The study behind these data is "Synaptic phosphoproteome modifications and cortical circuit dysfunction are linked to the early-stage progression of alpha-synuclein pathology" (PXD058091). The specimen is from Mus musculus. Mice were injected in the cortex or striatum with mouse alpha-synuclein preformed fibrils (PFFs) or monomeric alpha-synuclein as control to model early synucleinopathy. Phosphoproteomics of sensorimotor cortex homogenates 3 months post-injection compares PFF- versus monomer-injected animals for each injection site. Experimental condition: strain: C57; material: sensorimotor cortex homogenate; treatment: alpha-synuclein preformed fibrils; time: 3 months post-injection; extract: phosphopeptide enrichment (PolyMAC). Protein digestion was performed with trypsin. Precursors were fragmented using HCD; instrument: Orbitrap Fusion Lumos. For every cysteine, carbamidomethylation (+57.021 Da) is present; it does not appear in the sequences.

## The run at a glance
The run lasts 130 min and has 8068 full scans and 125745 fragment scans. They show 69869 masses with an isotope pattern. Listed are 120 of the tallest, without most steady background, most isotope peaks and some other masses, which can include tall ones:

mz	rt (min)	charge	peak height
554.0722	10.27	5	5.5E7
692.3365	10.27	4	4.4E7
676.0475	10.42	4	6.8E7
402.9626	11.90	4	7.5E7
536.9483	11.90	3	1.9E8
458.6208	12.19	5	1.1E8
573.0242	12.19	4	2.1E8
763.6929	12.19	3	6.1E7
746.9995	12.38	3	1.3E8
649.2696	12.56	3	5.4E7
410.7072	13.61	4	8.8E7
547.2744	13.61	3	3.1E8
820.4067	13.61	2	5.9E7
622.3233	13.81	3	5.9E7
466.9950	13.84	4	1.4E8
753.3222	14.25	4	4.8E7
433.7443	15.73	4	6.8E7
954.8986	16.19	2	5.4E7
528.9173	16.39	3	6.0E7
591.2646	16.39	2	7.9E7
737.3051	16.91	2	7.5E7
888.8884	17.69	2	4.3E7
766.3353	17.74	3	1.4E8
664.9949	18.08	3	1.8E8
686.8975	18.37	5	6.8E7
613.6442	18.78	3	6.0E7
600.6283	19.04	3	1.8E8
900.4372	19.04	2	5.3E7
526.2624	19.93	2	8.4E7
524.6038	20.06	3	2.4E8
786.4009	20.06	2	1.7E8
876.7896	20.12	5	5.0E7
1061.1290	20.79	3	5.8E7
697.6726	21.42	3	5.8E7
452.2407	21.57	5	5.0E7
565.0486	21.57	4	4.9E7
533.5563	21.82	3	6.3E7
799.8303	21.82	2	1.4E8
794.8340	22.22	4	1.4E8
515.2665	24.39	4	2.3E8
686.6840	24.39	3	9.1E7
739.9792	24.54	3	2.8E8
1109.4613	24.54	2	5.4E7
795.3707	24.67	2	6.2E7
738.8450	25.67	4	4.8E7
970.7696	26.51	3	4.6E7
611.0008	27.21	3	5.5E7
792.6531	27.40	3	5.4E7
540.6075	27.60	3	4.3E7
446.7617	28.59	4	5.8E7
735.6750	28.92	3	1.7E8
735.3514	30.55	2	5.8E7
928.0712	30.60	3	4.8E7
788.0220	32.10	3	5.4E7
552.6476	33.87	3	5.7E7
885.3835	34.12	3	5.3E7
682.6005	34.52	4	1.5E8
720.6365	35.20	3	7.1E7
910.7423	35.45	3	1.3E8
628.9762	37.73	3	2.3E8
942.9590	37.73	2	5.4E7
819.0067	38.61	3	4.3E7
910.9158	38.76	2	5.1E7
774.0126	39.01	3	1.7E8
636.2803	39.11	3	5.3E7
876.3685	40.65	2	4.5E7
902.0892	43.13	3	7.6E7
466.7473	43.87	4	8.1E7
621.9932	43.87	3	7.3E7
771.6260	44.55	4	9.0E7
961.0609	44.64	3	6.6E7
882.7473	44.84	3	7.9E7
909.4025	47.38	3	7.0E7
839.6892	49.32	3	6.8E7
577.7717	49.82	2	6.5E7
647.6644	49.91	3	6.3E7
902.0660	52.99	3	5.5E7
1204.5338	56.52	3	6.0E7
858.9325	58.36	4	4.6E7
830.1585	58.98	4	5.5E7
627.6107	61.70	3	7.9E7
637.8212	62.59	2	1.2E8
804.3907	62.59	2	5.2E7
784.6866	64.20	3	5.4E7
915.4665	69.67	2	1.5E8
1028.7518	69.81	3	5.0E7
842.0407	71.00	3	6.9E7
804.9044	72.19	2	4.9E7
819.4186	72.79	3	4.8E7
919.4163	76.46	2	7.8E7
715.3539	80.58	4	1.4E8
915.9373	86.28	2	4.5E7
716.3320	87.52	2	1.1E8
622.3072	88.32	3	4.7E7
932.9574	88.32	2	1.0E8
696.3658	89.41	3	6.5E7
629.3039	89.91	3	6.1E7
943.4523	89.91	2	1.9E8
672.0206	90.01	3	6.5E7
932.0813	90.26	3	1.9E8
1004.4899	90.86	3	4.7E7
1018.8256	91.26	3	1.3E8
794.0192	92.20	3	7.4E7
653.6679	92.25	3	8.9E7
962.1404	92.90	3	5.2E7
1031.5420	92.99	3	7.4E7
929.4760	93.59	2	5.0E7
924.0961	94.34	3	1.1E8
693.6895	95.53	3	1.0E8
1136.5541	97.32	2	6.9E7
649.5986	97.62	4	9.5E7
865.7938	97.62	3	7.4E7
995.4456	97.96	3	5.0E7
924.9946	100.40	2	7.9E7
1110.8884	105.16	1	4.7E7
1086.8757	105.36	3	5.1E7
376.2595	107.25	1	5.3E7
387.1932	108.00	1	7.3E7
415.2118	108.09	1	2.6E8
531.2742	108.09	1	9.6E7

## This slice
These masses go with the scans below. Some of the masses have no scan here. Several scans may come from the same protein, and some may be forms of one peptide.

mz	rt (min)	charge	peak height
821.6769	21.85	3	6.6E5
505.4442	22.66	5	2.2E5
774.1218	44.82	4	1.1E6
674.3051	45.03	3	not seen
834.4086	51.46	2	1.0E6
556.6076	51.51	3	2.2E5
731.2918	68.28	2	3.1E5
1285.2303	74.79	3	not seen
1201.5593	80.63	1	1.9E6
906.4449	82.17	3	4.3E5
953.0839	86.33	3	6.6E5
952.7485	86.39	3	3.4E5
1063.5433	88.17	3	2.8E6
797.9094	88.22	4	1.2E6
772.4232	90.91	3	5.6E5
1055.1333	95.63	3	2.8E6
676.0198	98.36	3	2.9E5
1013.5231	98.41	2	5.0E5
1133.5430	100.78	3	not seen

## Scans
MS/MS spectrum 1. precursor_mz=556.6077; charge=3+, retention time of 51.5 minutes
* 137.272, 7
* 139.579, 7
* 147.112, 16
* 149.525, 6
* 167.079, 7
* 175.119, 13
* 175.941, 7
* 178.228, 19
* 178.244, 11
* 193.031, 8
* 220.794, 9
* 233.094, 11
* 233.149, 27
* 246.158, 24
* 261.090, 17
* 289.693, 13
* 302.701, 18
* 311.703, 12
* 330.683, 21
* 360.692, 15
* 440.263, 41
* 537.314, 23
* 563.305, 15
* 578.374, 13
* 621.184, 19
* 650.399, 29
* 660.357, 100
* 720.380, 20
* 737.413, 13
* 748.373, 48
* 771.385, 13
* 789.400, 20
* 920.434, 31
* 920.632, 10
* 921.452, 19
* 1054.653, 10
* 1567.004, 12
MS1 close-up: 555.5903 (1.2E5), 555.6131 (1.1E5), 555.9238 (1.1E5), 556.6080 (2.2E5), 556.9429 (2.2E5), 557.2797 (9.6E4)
Possible identities:
- RITS(ph)PLMEPSSIEK | good, 85%
- RIT(ph)SPLMEPSSIEK | speculative, 15%
Localization is not certain.
Annotation (best match): 660.357: y6; 748.373: b6; 440.263: b4-H3PO4; 920.434: y8; 650.399: b6-H3PO4; 537.314: b5-H3PO4; 330.683: y6²⁺; 789.400: y7; 720.380: a6; 261.090: internal-ME; 147.112: y1; 563.305: y5; 771.385: y7-H2O; 233.094: internal-ME-CO

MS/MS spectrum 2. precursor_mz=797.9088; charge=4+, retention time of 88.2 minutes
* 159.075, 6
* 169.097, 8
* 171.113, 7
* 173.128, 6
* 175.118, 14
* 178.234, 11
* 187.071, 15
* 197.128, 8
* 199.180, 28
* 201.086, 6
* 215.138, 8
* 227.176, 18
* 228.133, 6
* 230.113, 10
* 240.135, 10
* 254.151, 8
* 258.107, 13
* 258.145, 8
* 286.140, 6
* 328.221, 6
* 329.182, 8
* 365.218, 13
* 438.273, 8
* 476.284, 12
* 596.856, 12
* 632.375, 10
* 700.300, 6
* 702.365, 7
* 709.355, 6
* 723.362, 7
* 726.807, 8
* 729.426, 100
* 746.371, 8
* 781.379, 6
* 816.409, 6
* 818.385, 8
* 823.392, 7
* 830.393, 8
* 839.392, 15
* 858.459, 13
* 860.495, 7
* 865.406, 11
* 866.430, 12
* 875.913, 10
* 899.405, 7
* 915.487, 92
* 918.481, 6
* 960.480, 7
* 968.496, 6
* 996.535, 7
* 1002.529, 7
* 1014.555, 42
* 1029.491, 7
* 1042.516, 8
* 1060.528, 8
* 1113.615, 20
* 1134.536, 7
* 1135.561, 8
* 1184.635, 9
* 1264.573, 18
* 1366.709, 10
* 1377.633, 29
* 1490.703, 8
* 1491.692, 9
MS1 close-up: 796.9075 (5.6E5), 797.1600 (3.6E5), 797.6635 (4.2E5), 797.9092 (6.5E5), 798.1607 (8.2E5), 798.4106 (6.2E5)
Possible identities:
- ILTVEDHYYEGGIGEAVSAAVVGEPGVTVTR | good, 90%
Annotation: 729.426: y7; 915.487: y9; 1014.555: y10; 1377.633: b12; 199.180: a2; 1113.615: y11; 227.176: b2; 187.071: internal-EG; 175.118: y1; 258.107: internal-GEA; 365.218: y7²⁺; 858.459: y8; 476.284: y4; 865.406: b16-H2O²⁺; 632.375: y6; 230.113: internal-SAA; 240.135: internal-AVS-H2O; 1490.703: b13; 254.151: internal-PGV; 329.182: internal-AVSA; 215.138: internal-LT; 258.145: internal-AVS; 197.128: internal-LT-H2O; 1134.536: b9; 171.113: internal-GI; 1029.491: b20-H2O²⁺; 996.535: y10-H2O; 286.140: internal-VGE; 328.221: b3; 228.133: internal-GGI; 201.086: internal-EA; 159.075: internal-SA

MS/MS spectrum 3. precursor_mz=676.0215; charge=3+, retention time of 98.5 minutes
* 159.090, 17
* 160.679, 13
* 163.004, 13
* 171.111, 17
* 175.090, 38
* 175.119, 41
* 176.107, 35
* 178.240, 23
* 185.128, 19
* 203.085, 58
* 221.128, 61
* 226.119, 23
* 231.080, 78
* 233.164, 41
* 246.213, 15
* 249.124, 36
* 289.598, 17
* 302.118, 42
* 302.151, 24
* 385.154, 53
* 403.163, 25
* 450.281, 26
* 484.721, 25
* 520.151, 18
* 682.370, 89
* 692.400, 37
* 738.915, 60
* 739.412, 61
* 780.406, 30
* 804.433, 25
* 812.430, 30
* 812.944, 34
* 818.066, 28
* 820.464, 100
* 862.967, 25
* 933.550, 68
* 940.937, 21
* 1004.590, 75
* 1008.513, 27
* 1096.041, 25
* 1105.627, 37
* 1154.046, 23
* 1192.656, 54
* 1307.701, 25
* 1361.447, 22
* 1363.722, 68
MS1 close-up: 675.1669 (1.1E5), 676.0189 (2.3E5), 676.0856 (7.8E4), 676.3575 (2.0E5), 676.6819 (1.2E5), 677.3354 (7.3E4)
Possible identities:
- (fo)-MAATFIGNSTAIQELFKR | good, 85%
Annotation: 820.464: y6; 682.370: y12²⁺; 231.080: b2; 1004.590: y8; 933.550: y7; 1363.722: y12; 221.128: internal-TF-CO; 739.412: y13²⁺+i; 738.915: y13²⁺; 203.085: a2; 1192.656: y10; 385.154: b4-H2O; 302.118: b3; 175.119: y1; 1105.627: y9; 692.400: y5; 249.124: internal-TF; 812.430: y14²⁺; 450.281: y3; 862.967: y15²⁺; 403.163: b4; 185.128: internal-AI; 171.111: internal-IG

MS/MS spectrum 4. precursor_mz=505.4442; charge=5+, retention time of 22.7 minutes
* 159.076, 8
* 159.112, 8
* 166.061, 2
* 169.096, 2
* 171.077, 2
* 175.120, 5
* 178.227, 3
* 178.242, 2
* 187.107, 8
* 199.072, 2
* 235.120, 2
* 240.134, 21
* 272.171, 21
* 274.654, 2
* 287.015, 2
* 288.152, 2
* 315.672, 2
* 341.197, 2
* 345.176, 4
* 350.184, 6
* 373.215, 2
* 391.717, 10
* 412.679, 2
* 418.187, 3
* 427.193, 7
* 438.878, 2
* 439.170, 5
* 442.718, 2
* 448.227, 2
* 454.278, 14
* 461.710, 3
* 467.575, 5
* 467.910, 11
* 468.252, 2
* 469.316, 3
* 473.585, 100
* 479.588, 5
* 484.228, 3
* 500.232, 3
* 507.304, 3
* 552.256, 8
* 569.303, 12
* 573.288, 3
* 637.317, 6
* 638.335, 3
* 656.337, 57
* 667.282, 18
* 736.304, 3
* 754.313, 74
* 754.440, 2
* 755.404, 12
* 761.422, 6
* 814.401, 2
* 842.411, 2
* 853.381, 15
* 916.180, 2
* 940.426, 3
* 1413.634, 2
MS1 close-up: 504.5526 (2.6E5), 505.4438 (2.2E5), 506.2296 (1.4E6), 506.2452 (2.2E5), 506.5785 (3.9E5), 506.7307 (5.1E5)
Possible identities:
- SVTVREKVIS(ph)FIENSST(ph)PVDR | fair, 70%
- S(ph)VTVREKVISFIENSST(ph)PVDR | speculative, 5%
- SVTVREKVISFIENS(ph)ST(ph)PVDR | speculative, 5%
Localization is not certain.
Annotation (best match): 754.313: y6; 656.337: y6-H3PO4; 272.171: b5²⁺; 667.282: y5; 853.381: y14-H2O²⁺; 569.303: y5-H3PO4; 159.112: a2; 187.107: b2; 175.120: y1; 736.304: y6-H2O; 169.096: b2-H2O; 235.120: y4-NH3²⁺; 468.252: y4-H2O; 288.152: b3

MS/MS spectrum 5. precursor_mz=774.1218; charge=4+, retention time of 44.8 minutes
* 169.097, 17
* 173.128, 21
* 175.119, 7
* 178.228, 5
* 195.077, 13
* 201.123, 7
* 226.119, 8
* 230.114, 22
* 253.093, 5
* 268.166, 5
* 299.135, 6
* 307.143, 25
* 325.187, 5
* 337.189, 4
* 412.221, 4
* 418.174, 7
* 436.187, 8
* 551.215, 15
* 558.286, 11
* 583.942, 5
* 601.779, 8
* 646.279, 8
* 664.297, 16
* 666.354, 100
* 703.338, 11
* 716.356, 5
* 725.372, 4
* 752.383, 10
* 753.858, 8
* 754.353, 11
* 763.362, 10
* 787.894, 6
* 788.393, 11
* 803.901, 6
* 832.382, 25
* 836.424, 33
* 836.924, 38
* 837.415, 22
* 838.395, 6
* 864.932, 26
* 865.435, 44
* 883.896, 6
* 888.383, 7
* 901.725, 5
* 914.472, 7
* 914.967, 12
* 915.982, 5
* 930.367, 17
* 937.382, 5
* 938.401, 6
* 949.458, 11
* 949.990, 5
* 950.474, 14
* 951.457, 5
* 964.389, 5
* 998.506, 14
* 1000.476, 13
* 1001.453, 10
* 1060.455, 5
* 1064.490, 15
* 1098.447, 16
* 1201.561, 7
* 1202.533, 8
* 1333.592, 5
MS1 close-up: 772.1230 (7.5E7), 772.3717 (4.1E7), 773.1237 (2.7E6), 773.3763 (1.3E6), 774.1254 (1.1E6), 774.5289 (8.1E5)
Possible identities:
- APES(ph)PPAAEPAPAVGPAGDPCPPRQPQPVR | good, 90%
Annotation: 666.354: y11²⁺; 865.435: y16²⁺+i; 836.924: y15²⁺+i; 836.424: y15²⁺; 864.932: y16²⁺; 832.382: b9-H3PO4; 169.097: b2; 930.367: b9; 1098.447: b11; 998.506: y19²⁺; 1000.476: b11-H3PO4; 914.967: y17²⁺+i; 703.338: b8-H3PO4; 788.393: y14²⁺+i; 752.383: y13²⁺; 226.119: internal-GPA; 175.119: y1; 914.472: y17²⁺; 787.894: y14²⁺; 268.166: internal-PAV; 325.187: internal-QPV; 949.990: y18²⁺; 412.221: y10³⁺; 337.189: internal-PPAA

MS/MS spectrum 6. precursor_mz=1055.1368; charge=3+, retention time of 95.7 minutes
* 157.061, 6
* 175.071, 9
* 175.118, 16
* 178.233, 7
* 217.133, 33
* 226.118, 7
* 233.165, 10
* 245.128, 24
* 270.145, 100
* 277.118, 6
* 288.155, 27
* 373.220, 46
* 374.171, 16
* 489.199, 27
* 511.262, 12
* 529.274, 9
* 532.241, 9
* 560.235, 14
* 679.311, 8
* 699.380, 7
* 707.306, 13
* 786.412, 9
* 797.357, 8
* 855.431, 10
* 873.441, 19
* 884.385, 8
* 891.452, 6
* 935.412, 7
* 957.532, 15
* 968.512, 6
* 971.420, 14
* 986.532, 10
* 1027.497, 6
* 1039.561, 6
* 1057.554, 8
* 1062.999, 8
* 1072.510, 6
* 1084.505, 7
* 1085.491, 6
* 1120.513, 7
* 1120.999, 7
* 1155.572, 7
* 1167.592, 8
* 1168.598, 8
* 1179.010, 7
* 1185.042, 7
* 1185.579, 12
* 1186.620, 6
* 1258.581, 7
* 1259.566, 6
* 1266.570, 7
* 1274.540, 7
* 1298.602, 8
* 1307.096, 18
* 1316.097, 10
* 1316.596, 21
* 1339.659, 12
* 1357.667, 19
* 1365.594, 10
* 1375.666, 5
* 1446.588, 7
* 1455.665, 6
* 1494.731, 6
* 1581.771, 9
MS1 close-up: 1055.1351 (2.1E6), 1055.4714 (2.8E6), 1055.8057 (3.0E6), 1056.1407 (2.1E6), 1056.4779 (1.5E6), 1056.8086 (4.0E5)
Possible identities:
- SSLFPFEDAFLDDSHGDQALSSGLSS(ph)PTR | good, 85%
- SSLFPFEDAFLDDSHGDQALSSGLS(ph)SPTR | speculative, 15%
Localization is not certain.
Annotation (best match): 270.145: b3-H2O; 373.220: y3; 217.133: internal-FP-CO; 489.199: internal-PFED; 288.155: b3; 245.128: internal-FP; 1316.596: y25-H3PO4²⁺+i; 873.441: y9-H3PO4; 1357.667: y14-H3PO4; 374.171: internal-PFE; 175.118: y1; 560.235: internal-PFEDA; 971.420: y9; 707.306: internal-PFEDAF; 986.532: y10-H3PO4; 1316.097: y25-H3PO4²⁺; 175.071: b2; 786.412: y8-H3PO4; 1581.771: y16-H3PO4; 529.274: y5-H3PO4; 797.357: y7; 884.385: y8; 1057.554: y11-H3PO4; 1266.570: y12-NH3; 1120.999: y21²⁺; 699.380: y7-H3PO4; 1084.505: y10; 1494.731: y15-H3PO4; 1455.665: y14; 277.118: internal-FE; 1085.491: y20²⁺; 157.061: b2-H2O

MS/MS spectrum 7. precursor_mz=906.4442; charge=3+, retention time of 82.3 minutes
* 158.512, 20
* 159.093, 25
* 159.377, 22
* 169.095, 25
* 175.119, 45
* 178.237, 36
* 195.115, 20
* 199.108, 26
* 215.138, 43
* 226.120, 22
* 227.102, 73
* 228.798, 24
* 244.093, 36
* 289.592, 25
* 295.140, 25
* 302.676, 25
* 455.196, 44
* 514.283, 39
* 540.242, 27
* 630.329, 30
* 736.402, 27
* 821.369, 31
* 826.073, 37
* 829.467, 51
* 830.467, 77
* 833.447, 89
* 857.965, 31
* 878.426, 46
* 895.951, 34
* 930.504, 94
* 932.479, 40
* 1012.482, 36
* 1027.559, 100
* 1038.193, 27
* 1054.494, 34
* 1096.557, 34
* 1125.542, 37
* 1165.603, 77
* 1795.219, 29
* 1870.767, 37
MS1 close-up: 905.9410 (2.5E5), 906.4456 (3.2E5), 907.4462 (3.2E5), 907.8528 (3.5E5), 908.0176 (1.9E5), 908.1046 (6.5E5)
Possible identities:
- DQTGALGPAPGASILS(ph)SSPPPPSTLYR | speculative, 20%
- DQTGALGPAPGASILSSS(ph)PPPPSTLYR | speculative, 15%
- DQT(ph)GALGPAPGASILSSSPPPPSTLYR | speculative, 10%
- DQTGALGPAPGASILSS(ph)SPPPPSTLYR | speculative, 10%
Localization is not certain.
Annotation (best match): 1027.559: y9; 930.504: y8; 833.447: y7; 175.119: y1; 455.196: b5-H2O; 514.283: y9²⁺; 244.093: b2; 736.402: y6; 226.120: internal-GPA

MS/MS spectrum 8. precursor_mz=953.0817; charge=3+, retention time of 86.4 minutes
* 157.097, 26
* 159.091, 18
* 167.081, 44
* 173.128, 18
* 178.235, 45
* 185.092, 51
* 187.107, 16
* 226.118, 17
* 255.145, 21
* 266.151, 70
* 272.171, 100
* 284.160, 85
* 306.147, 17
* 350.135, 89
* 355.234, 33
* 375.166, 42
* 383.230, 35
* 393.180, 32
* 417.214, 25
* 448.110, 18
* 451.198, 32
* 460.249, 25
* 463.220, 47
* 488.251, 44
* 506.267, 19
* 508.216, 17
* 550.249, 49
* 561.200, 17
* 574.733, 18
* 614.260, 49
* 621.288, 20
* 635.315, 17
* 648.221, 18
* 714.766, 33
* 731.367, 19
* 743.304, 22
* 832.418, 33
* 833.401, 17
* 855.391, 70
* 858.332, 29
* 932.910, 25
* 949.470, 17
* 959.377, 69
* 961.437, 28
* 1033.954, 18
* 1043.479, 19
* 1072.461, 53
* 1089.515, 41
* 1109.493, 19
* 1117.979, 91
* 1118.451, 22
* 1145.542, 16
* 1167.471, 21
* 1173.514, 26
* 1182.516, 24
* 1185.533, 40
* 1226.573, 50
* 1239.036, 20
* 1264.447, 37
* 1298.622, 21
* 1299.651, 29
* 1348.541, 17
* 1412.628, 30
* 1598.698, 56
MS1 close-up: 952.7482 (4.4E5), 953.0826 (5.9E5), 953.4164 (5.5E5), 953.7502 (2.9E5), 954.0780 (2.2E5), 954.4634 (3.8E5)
Possible identities:
- HVTS(ph)NASDSESSYLILITDEYGCSK picked at isotope +1 | speculative, 30%
- HVTSNAS(ph)DSESSYLILITDEYGCSK picked at isotope +1 | speculative, 25%
- HVT(ph)SNASDSESSYLILITDEYGCSK picked at isotope +1 | speculative, 20%
- HVTSNASDS(ph)ESSYLILITDEYGCSK picked at isotope +1 | speculative, 10%
Localization is not certain.
Annotation (best match): 959.377: y8; 1072.461: y9; 614.260: y5; 1185.533: y10; 1264.447: b12-H2O; 451.198: y4; 858.332: y7; 743.304: y6; 1298.622: y11

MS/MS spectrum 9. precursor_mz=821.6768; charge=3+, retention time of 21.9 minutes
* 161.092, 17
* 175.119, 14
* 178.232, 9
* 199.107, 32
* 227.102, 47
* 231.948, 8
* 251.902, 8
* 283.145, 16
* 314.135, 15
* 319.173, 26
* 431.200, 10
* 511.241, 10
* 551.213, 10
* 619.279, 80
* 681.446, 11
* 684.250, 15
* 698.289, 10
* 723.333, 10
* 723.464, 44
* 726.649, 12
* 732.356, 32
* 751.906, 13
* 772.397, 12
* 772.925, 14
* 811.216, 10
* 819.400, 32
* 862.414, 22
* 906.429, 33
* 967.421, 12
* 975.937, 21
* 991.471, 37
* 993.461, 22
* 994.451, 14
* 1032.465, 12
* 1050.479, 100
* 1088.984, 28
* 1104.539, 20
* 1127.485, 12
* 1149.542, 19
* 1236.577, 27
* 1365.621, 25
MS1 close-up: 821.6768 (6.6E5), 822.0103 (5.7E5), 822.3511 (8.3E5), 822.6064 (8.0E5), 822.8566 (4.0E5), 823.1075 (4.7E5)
Possible identities:
- STPES(ph)GESDKESVGSSSLGNEGSR | tentative, 55%
- STPESGES(ph)DKESVGSSSLGNEGSR | tentative, 40%
Localization is not certain.
Annotation (best match): 1050.479: y11; 619.279: y6; 227.102: internal-PE; 906.429: y9; 819.400: y8; 199.107: internal-TP; 732.356: y7; 1088.984: y22-H3PO4²⁺; 1236.577: y13; 319.173: y3; 1365.621: y14; 993.461: y10; 975.937: y20-H3PO4²⁺; 1149.542: y12; 161.092: a2; 175.119: y1; 1032.465: y11-H2O

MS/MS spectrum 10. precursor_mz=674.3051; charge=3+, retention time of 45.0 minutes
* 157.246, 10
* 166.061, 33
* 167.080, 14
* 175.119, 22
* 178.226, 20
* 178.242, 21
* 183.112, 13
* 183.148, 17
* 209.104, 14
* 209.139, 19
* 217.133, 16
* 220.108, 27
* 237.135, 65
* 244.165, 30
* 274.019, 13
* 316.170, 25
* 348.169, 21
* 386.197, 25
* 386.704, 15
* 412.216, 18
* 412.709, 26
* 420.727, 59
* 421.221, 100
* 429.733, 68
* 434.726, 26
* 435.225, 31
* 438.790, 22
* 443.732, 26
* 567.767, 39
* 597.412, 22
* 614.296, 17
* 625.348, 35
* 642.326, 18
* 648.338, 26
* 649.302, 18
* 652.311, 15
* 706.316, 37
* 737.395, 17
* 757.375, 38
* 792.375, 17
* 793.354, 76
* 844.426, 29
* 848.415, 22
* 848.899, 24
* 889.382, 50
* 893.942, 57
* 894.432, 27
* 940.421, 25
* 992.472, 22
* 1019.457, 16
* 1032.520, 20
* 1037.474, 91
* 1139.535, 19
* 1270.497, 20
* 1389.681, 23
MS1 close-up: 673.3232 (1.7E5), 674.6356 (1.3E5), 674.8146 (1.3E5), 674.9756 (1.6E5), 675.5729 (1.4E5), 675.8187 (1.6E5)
Possible identities:
- QVHAGNLS(ph)PPFSGGSTCPK | good, 90%
Annotation: 1037.474: y10; 793.354: y8; 889.382: b17²⁺; 567.767: y11²⁺; 706.316: y7; 244.165: y2; 443.732: b9-H3PO4²⁺; 940.421: y9; 848.415: y17-H3PO4²⁺; 348.169: b3-NH3; 649.302: y6; 1019.457: y10-H2O

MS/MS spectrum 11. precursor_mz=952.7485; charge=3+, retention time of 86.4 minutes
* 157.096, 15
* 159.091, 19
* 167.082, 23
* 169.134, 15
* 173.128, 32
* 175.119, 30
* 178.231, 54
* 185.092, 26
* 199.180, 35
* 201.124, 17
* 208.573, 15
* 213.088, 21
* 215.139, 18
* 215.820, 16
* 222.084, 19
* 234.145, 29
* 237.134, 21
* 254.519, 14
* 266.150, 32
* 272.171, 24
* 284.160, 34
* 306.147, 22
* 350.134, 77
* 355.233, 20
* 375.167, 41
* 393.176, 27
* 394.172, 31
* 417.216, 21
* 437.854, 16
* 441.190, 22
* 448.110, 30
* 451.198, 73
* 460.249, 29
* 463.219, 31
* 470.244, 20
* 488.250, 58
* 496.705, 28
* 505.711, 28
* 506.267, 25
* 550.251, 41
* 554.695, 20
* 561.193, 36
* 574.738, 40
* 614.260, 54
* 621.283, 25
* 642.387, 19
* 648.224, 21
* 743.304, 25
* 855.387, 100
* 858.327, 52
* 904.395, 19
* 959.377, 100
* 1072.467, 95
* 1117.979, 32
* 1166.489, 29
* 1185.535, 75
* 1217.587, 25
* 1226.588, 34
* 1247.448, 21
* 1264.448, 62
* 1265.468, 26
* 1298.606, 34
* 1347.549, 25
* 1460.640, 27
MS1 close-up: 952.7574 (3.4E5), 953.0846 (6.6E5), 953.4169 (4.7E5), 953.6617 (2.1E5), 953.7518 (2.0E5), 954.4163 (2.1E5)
Possible identities:
- HVTS(ph)NASDSESSYLILITDEYGCSK | tentative, 40%
- HVTSNAS(ph)DSESSYLILITDEYGCSK | speculative, 25%
- HVT(ph)SNASDSESSYLILITDEYGCSK | speculative, 20%
- HVTSNASDS(ph)ESSYLILITDEYGCSK | speculative, 10%
Localization is not certain.
Annotation (best match): 959.377: y8; 1072.467: y9; 350.134: internal-EYG; 1185.535: y10; 451.198: y4; 1264.448: b12-H2O; 614.260: y5; 858.327: y7; 1298.606: y11; 394.172: y3; 234.145: y2; 505.711: b10-H3PO4²⁺; 1460.640: b14-H3PO4; 1347.549: b13-H3PO4; 743.304: y6; 441.190: b9-H3PO4²⁺; 237.134: b2; 554.695: b10²⁺

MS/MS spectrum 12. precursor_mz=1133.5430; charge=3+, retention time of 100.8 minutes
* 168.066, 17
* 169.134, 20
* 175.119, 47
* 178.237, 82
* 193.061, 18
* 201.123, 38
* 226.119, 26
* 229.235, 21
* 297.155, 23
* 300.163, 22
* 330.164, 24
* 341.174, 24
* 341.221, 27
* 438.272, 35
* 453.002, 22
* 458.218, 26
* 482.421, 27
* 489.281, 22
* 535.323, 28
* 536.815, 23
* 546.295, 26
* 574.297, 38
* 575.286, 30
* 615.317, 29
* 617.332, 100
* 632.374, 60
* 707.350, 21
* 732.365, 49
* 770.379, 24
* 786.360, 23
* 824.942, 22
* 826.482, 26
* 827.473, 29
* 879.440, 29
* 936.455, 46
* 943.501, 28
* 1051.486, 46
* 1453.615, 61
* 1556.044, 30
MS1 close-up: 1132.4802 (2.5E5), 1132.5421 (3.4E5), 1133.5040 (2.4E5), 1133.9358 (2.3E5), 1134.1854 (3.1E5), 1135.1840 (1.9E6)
Possible identities:
- VMTTLSVLLGVDLGSMDEEEEAAT(ph)PPPPPPPK picked at isotope +1 | tentative, 50%
- VMTTLS(ph)VLLGVDLGSMDEEEEAATPPPPPPPK picked at isotope +1 | speculative, 5%
Localization is not certain.
Annotation (best match): 632.374: y6; 438.272: y4; 575.286: y11²⁺; 615.317: b6-H2O; 827.473: b8-H2O; 535.323: y5; 341.221: y3; 826.482: y8; 546.295: b5

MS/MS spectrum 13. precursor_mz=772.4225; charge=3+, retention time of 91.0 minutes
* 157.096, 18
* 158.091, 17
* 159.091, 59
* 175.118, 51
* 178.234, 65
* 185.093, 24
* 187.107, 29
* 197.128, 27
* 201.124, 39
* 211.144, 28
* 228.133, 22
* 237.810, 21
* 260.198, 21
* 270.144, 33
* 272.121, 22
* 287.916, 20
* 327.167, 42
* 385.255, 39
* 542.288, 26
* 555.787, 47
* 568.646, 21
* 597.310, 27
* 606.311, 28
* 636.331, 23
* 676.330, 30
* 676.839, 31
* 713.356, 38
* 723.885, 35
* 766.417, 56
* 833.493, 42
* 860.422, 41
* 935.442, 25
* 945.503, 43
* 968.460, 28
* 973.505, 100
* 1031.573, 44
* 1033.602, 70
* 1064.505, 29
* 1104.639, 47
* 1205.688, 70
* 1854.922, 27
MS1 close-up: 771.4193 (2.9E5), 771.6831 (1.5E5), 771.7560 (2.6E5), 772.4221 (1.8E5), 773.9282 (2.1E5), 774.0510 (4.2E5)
Possible identities:
- LGAAERDFIHTASLSFLTPLR | good, 90%
Annotation: 973.505: b9; 1033.602: y9; 1205.688: y11; 766.417: prec-H2O³⁺; 175.118: y1; 555.787: b10²⁺; 1104.639: y10; 833.493: y7; 860.422: b8; 385.255: y3; 201.124: internal-SL; 713.356: b7; 676.839: b13-NH3²⁺; 606.311: b11²⁺; 211.144: internal-PL; 597.310: b11-H2O²⁺; 158.091: y1-NH3

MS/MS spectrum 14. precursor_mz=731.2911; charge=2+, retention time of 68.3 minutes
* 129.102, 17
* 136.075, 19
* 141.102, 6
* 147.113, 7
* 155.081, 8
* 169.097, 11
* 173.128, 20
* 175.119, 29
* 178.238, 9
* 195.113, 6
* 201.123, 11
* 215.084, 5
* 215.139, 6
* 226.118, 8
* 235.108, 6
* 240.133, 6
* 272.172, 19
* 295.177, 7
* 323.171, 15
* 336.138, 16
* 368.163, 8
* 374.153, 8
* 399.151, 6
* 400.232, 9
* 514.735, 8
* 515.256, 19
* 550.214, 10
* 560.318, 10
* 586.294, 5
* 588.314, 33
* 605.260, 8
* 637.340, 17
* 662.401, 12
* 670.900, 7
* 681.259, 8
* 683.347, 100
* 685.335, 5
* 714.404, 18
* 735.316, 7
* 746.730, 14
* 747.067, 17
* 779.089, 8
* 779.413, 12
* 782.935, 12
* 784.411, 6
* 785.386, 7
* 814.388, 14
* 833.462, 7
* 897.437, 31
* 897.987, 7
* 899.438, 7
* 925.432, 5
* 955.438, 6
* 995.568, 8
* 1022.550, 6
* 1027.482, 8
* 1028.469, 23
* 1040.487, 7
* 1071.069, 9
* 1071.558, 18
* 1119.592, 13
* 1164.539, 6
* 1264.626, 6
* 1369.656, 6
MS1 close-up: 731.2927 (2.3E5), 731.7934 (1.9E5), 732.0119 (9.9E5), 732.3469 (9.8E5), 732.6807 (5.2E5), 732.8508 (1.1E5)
Possible identities:
- MGFMT(ph)MPAPQDR | firm, 99%
Annotation: 683.347: y6; 175.119: y1; 1028.469: y9-H3PO4; 515.256: y4; 336.138: b3; 814.388: y7; 550.214: b5-H3PO4; 514.735: y9-H3PO4²⁺; 681.259: b6-H3PO4; 586.294: y5

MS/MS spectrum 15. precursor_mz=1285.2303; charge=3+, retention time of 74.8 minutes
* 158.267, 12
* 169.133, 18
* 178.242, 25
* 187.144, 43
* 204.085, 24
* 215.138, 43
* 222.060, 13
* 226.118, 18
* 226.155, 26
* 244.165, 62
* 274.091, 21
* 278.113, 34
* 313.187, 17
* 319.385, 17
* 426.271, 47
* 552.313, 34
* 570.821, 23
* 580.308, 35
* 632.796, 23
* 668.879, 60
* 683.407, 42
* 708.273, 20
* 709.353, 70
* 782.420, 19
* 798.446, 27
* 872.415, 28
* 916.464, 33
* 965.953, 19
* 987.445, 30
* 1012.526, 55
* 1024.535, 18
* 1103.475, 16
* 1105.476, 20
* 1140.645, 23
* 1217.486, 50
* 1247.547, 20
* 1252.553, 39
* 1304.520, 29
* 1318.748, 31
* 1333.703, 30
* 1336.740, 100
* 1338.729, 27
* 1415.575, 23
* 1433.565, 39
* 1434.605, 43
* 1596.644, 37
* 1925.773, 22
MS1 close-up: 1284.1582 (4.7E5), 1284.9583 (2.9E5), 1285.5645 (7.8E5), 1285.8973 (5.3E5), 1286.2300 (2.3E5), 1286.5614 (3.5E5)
Possible identities:
- TLLDHEYDDDSEYNVDSYNMPVKDVDKELS(ph)PK | firm, 99%
Annotation: 1336.740: y12-H3PO4; 709.353: b6; 244.165: y2; 668.879: y12-H3PO4²⁺; 1012.526: y9-H3PO4; 1217.486: b10; 426.271: y4-H3PO4; 215.138: b2; 187.144: a2; 683.407: y6-H3PO4; 1433.565: b12; 1252.553: prec-H3PO4³⁺; 1596.644: b13; 580.308: b5; 552.313: a5; 278.113: internal-YN; 916.464: y16-H3PO4²⁺; 987.445: b8; 1304.520: b11; 872.415: b7; 798.446: y7-H3PO4; 226.155: y2-H2O; 1415.575: b12-H2O; 570.821: y10-H3PO4²⁺; 708.273: b12-H2O²⁺; 313.187: y3-H3PO4

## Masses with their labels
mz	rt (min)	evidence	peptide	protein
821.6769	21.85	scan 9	STPES(ph)GESDKESVGSSSLGNEGSR (site uncertain)	Otud7b
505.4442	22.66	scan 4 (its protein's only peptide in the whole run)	SVTVREKVIS(ph)FIENSST(ph)PVDR (uncertain)	Tbc1d23, if the peptide is right (rests on one peptide)
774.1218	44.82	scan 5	APES(ph)PPAAEPAPAVGPAGDPCPPRQPQPVR	Polr2m
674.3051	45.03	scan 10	QVHAGNLS(ph)PPFSGGSTCPK	Otud7b
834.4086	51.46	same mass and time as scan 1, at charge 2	RITS(ph)PLMEPSSIEK (site uncertain)	Psma5
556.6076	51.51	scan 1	RITS(ph)PLMEPSSIEK (site uncertain)	Psma5
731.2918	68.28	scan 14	MGFMT(ph)MPAPQDR	Nyap2
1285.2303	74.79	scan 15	TLLDHEYDDDSEYNVDSYNMPVKDVDKELS(ph)PK	Clvs2
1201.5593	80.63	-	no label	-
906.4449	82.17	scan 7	DQTGALGPAPGASILS(ph)SSPPPPSTLYR (only a guess)	Nyap2, if the peptide is right
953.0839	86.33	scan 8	HVTS(ph)NASDSESSYLILITDEYGCSK picked at isotope +1 (site uncertain)	Dlg1
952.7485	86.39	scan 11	HVTS(ph)NASDSESSYLILITDEYGCSK (site uncertain)	Dlg1
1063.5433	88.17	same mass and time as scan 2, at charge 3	ILTVEDHYYEGGIGEAVSAAVVGEPGVTVTR	Tkt
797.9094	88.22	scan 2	ILTVEDHYYEGGIGEAVSAAVVGEPGVTVTR	Tkt
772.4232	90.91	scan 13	LGAAERDFIHTASLSFLTPLR	Sh3glb2
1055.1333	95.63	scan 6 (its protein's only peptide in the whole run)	SSLFPFEDAFLDDSHGDQALSSGLSS(ph)PTR (site uncertain)	Cpeb3 (rests on one peptide)
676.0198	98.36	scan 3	(fo)-MAATFIGNSTAIQELFKR	Tubb4a
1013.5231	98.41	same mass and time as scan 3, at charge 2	(fo)-MAATFIGNSTAIQELFKR	Tubb4a
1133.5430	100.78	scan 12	VMTTLSVLLGVDLGSMDEEEEAAT(ph)PPPPPPPK picked at isotope +1 (only a guess)	Stip1, if the peptide is right

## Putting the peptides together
- Scans 9 and 10: 2 peptides of OTU domain-containing protein 7B (Otud7b, B2RUR8). These scans cover residues 46-64 and 460-483 of its 840 residues.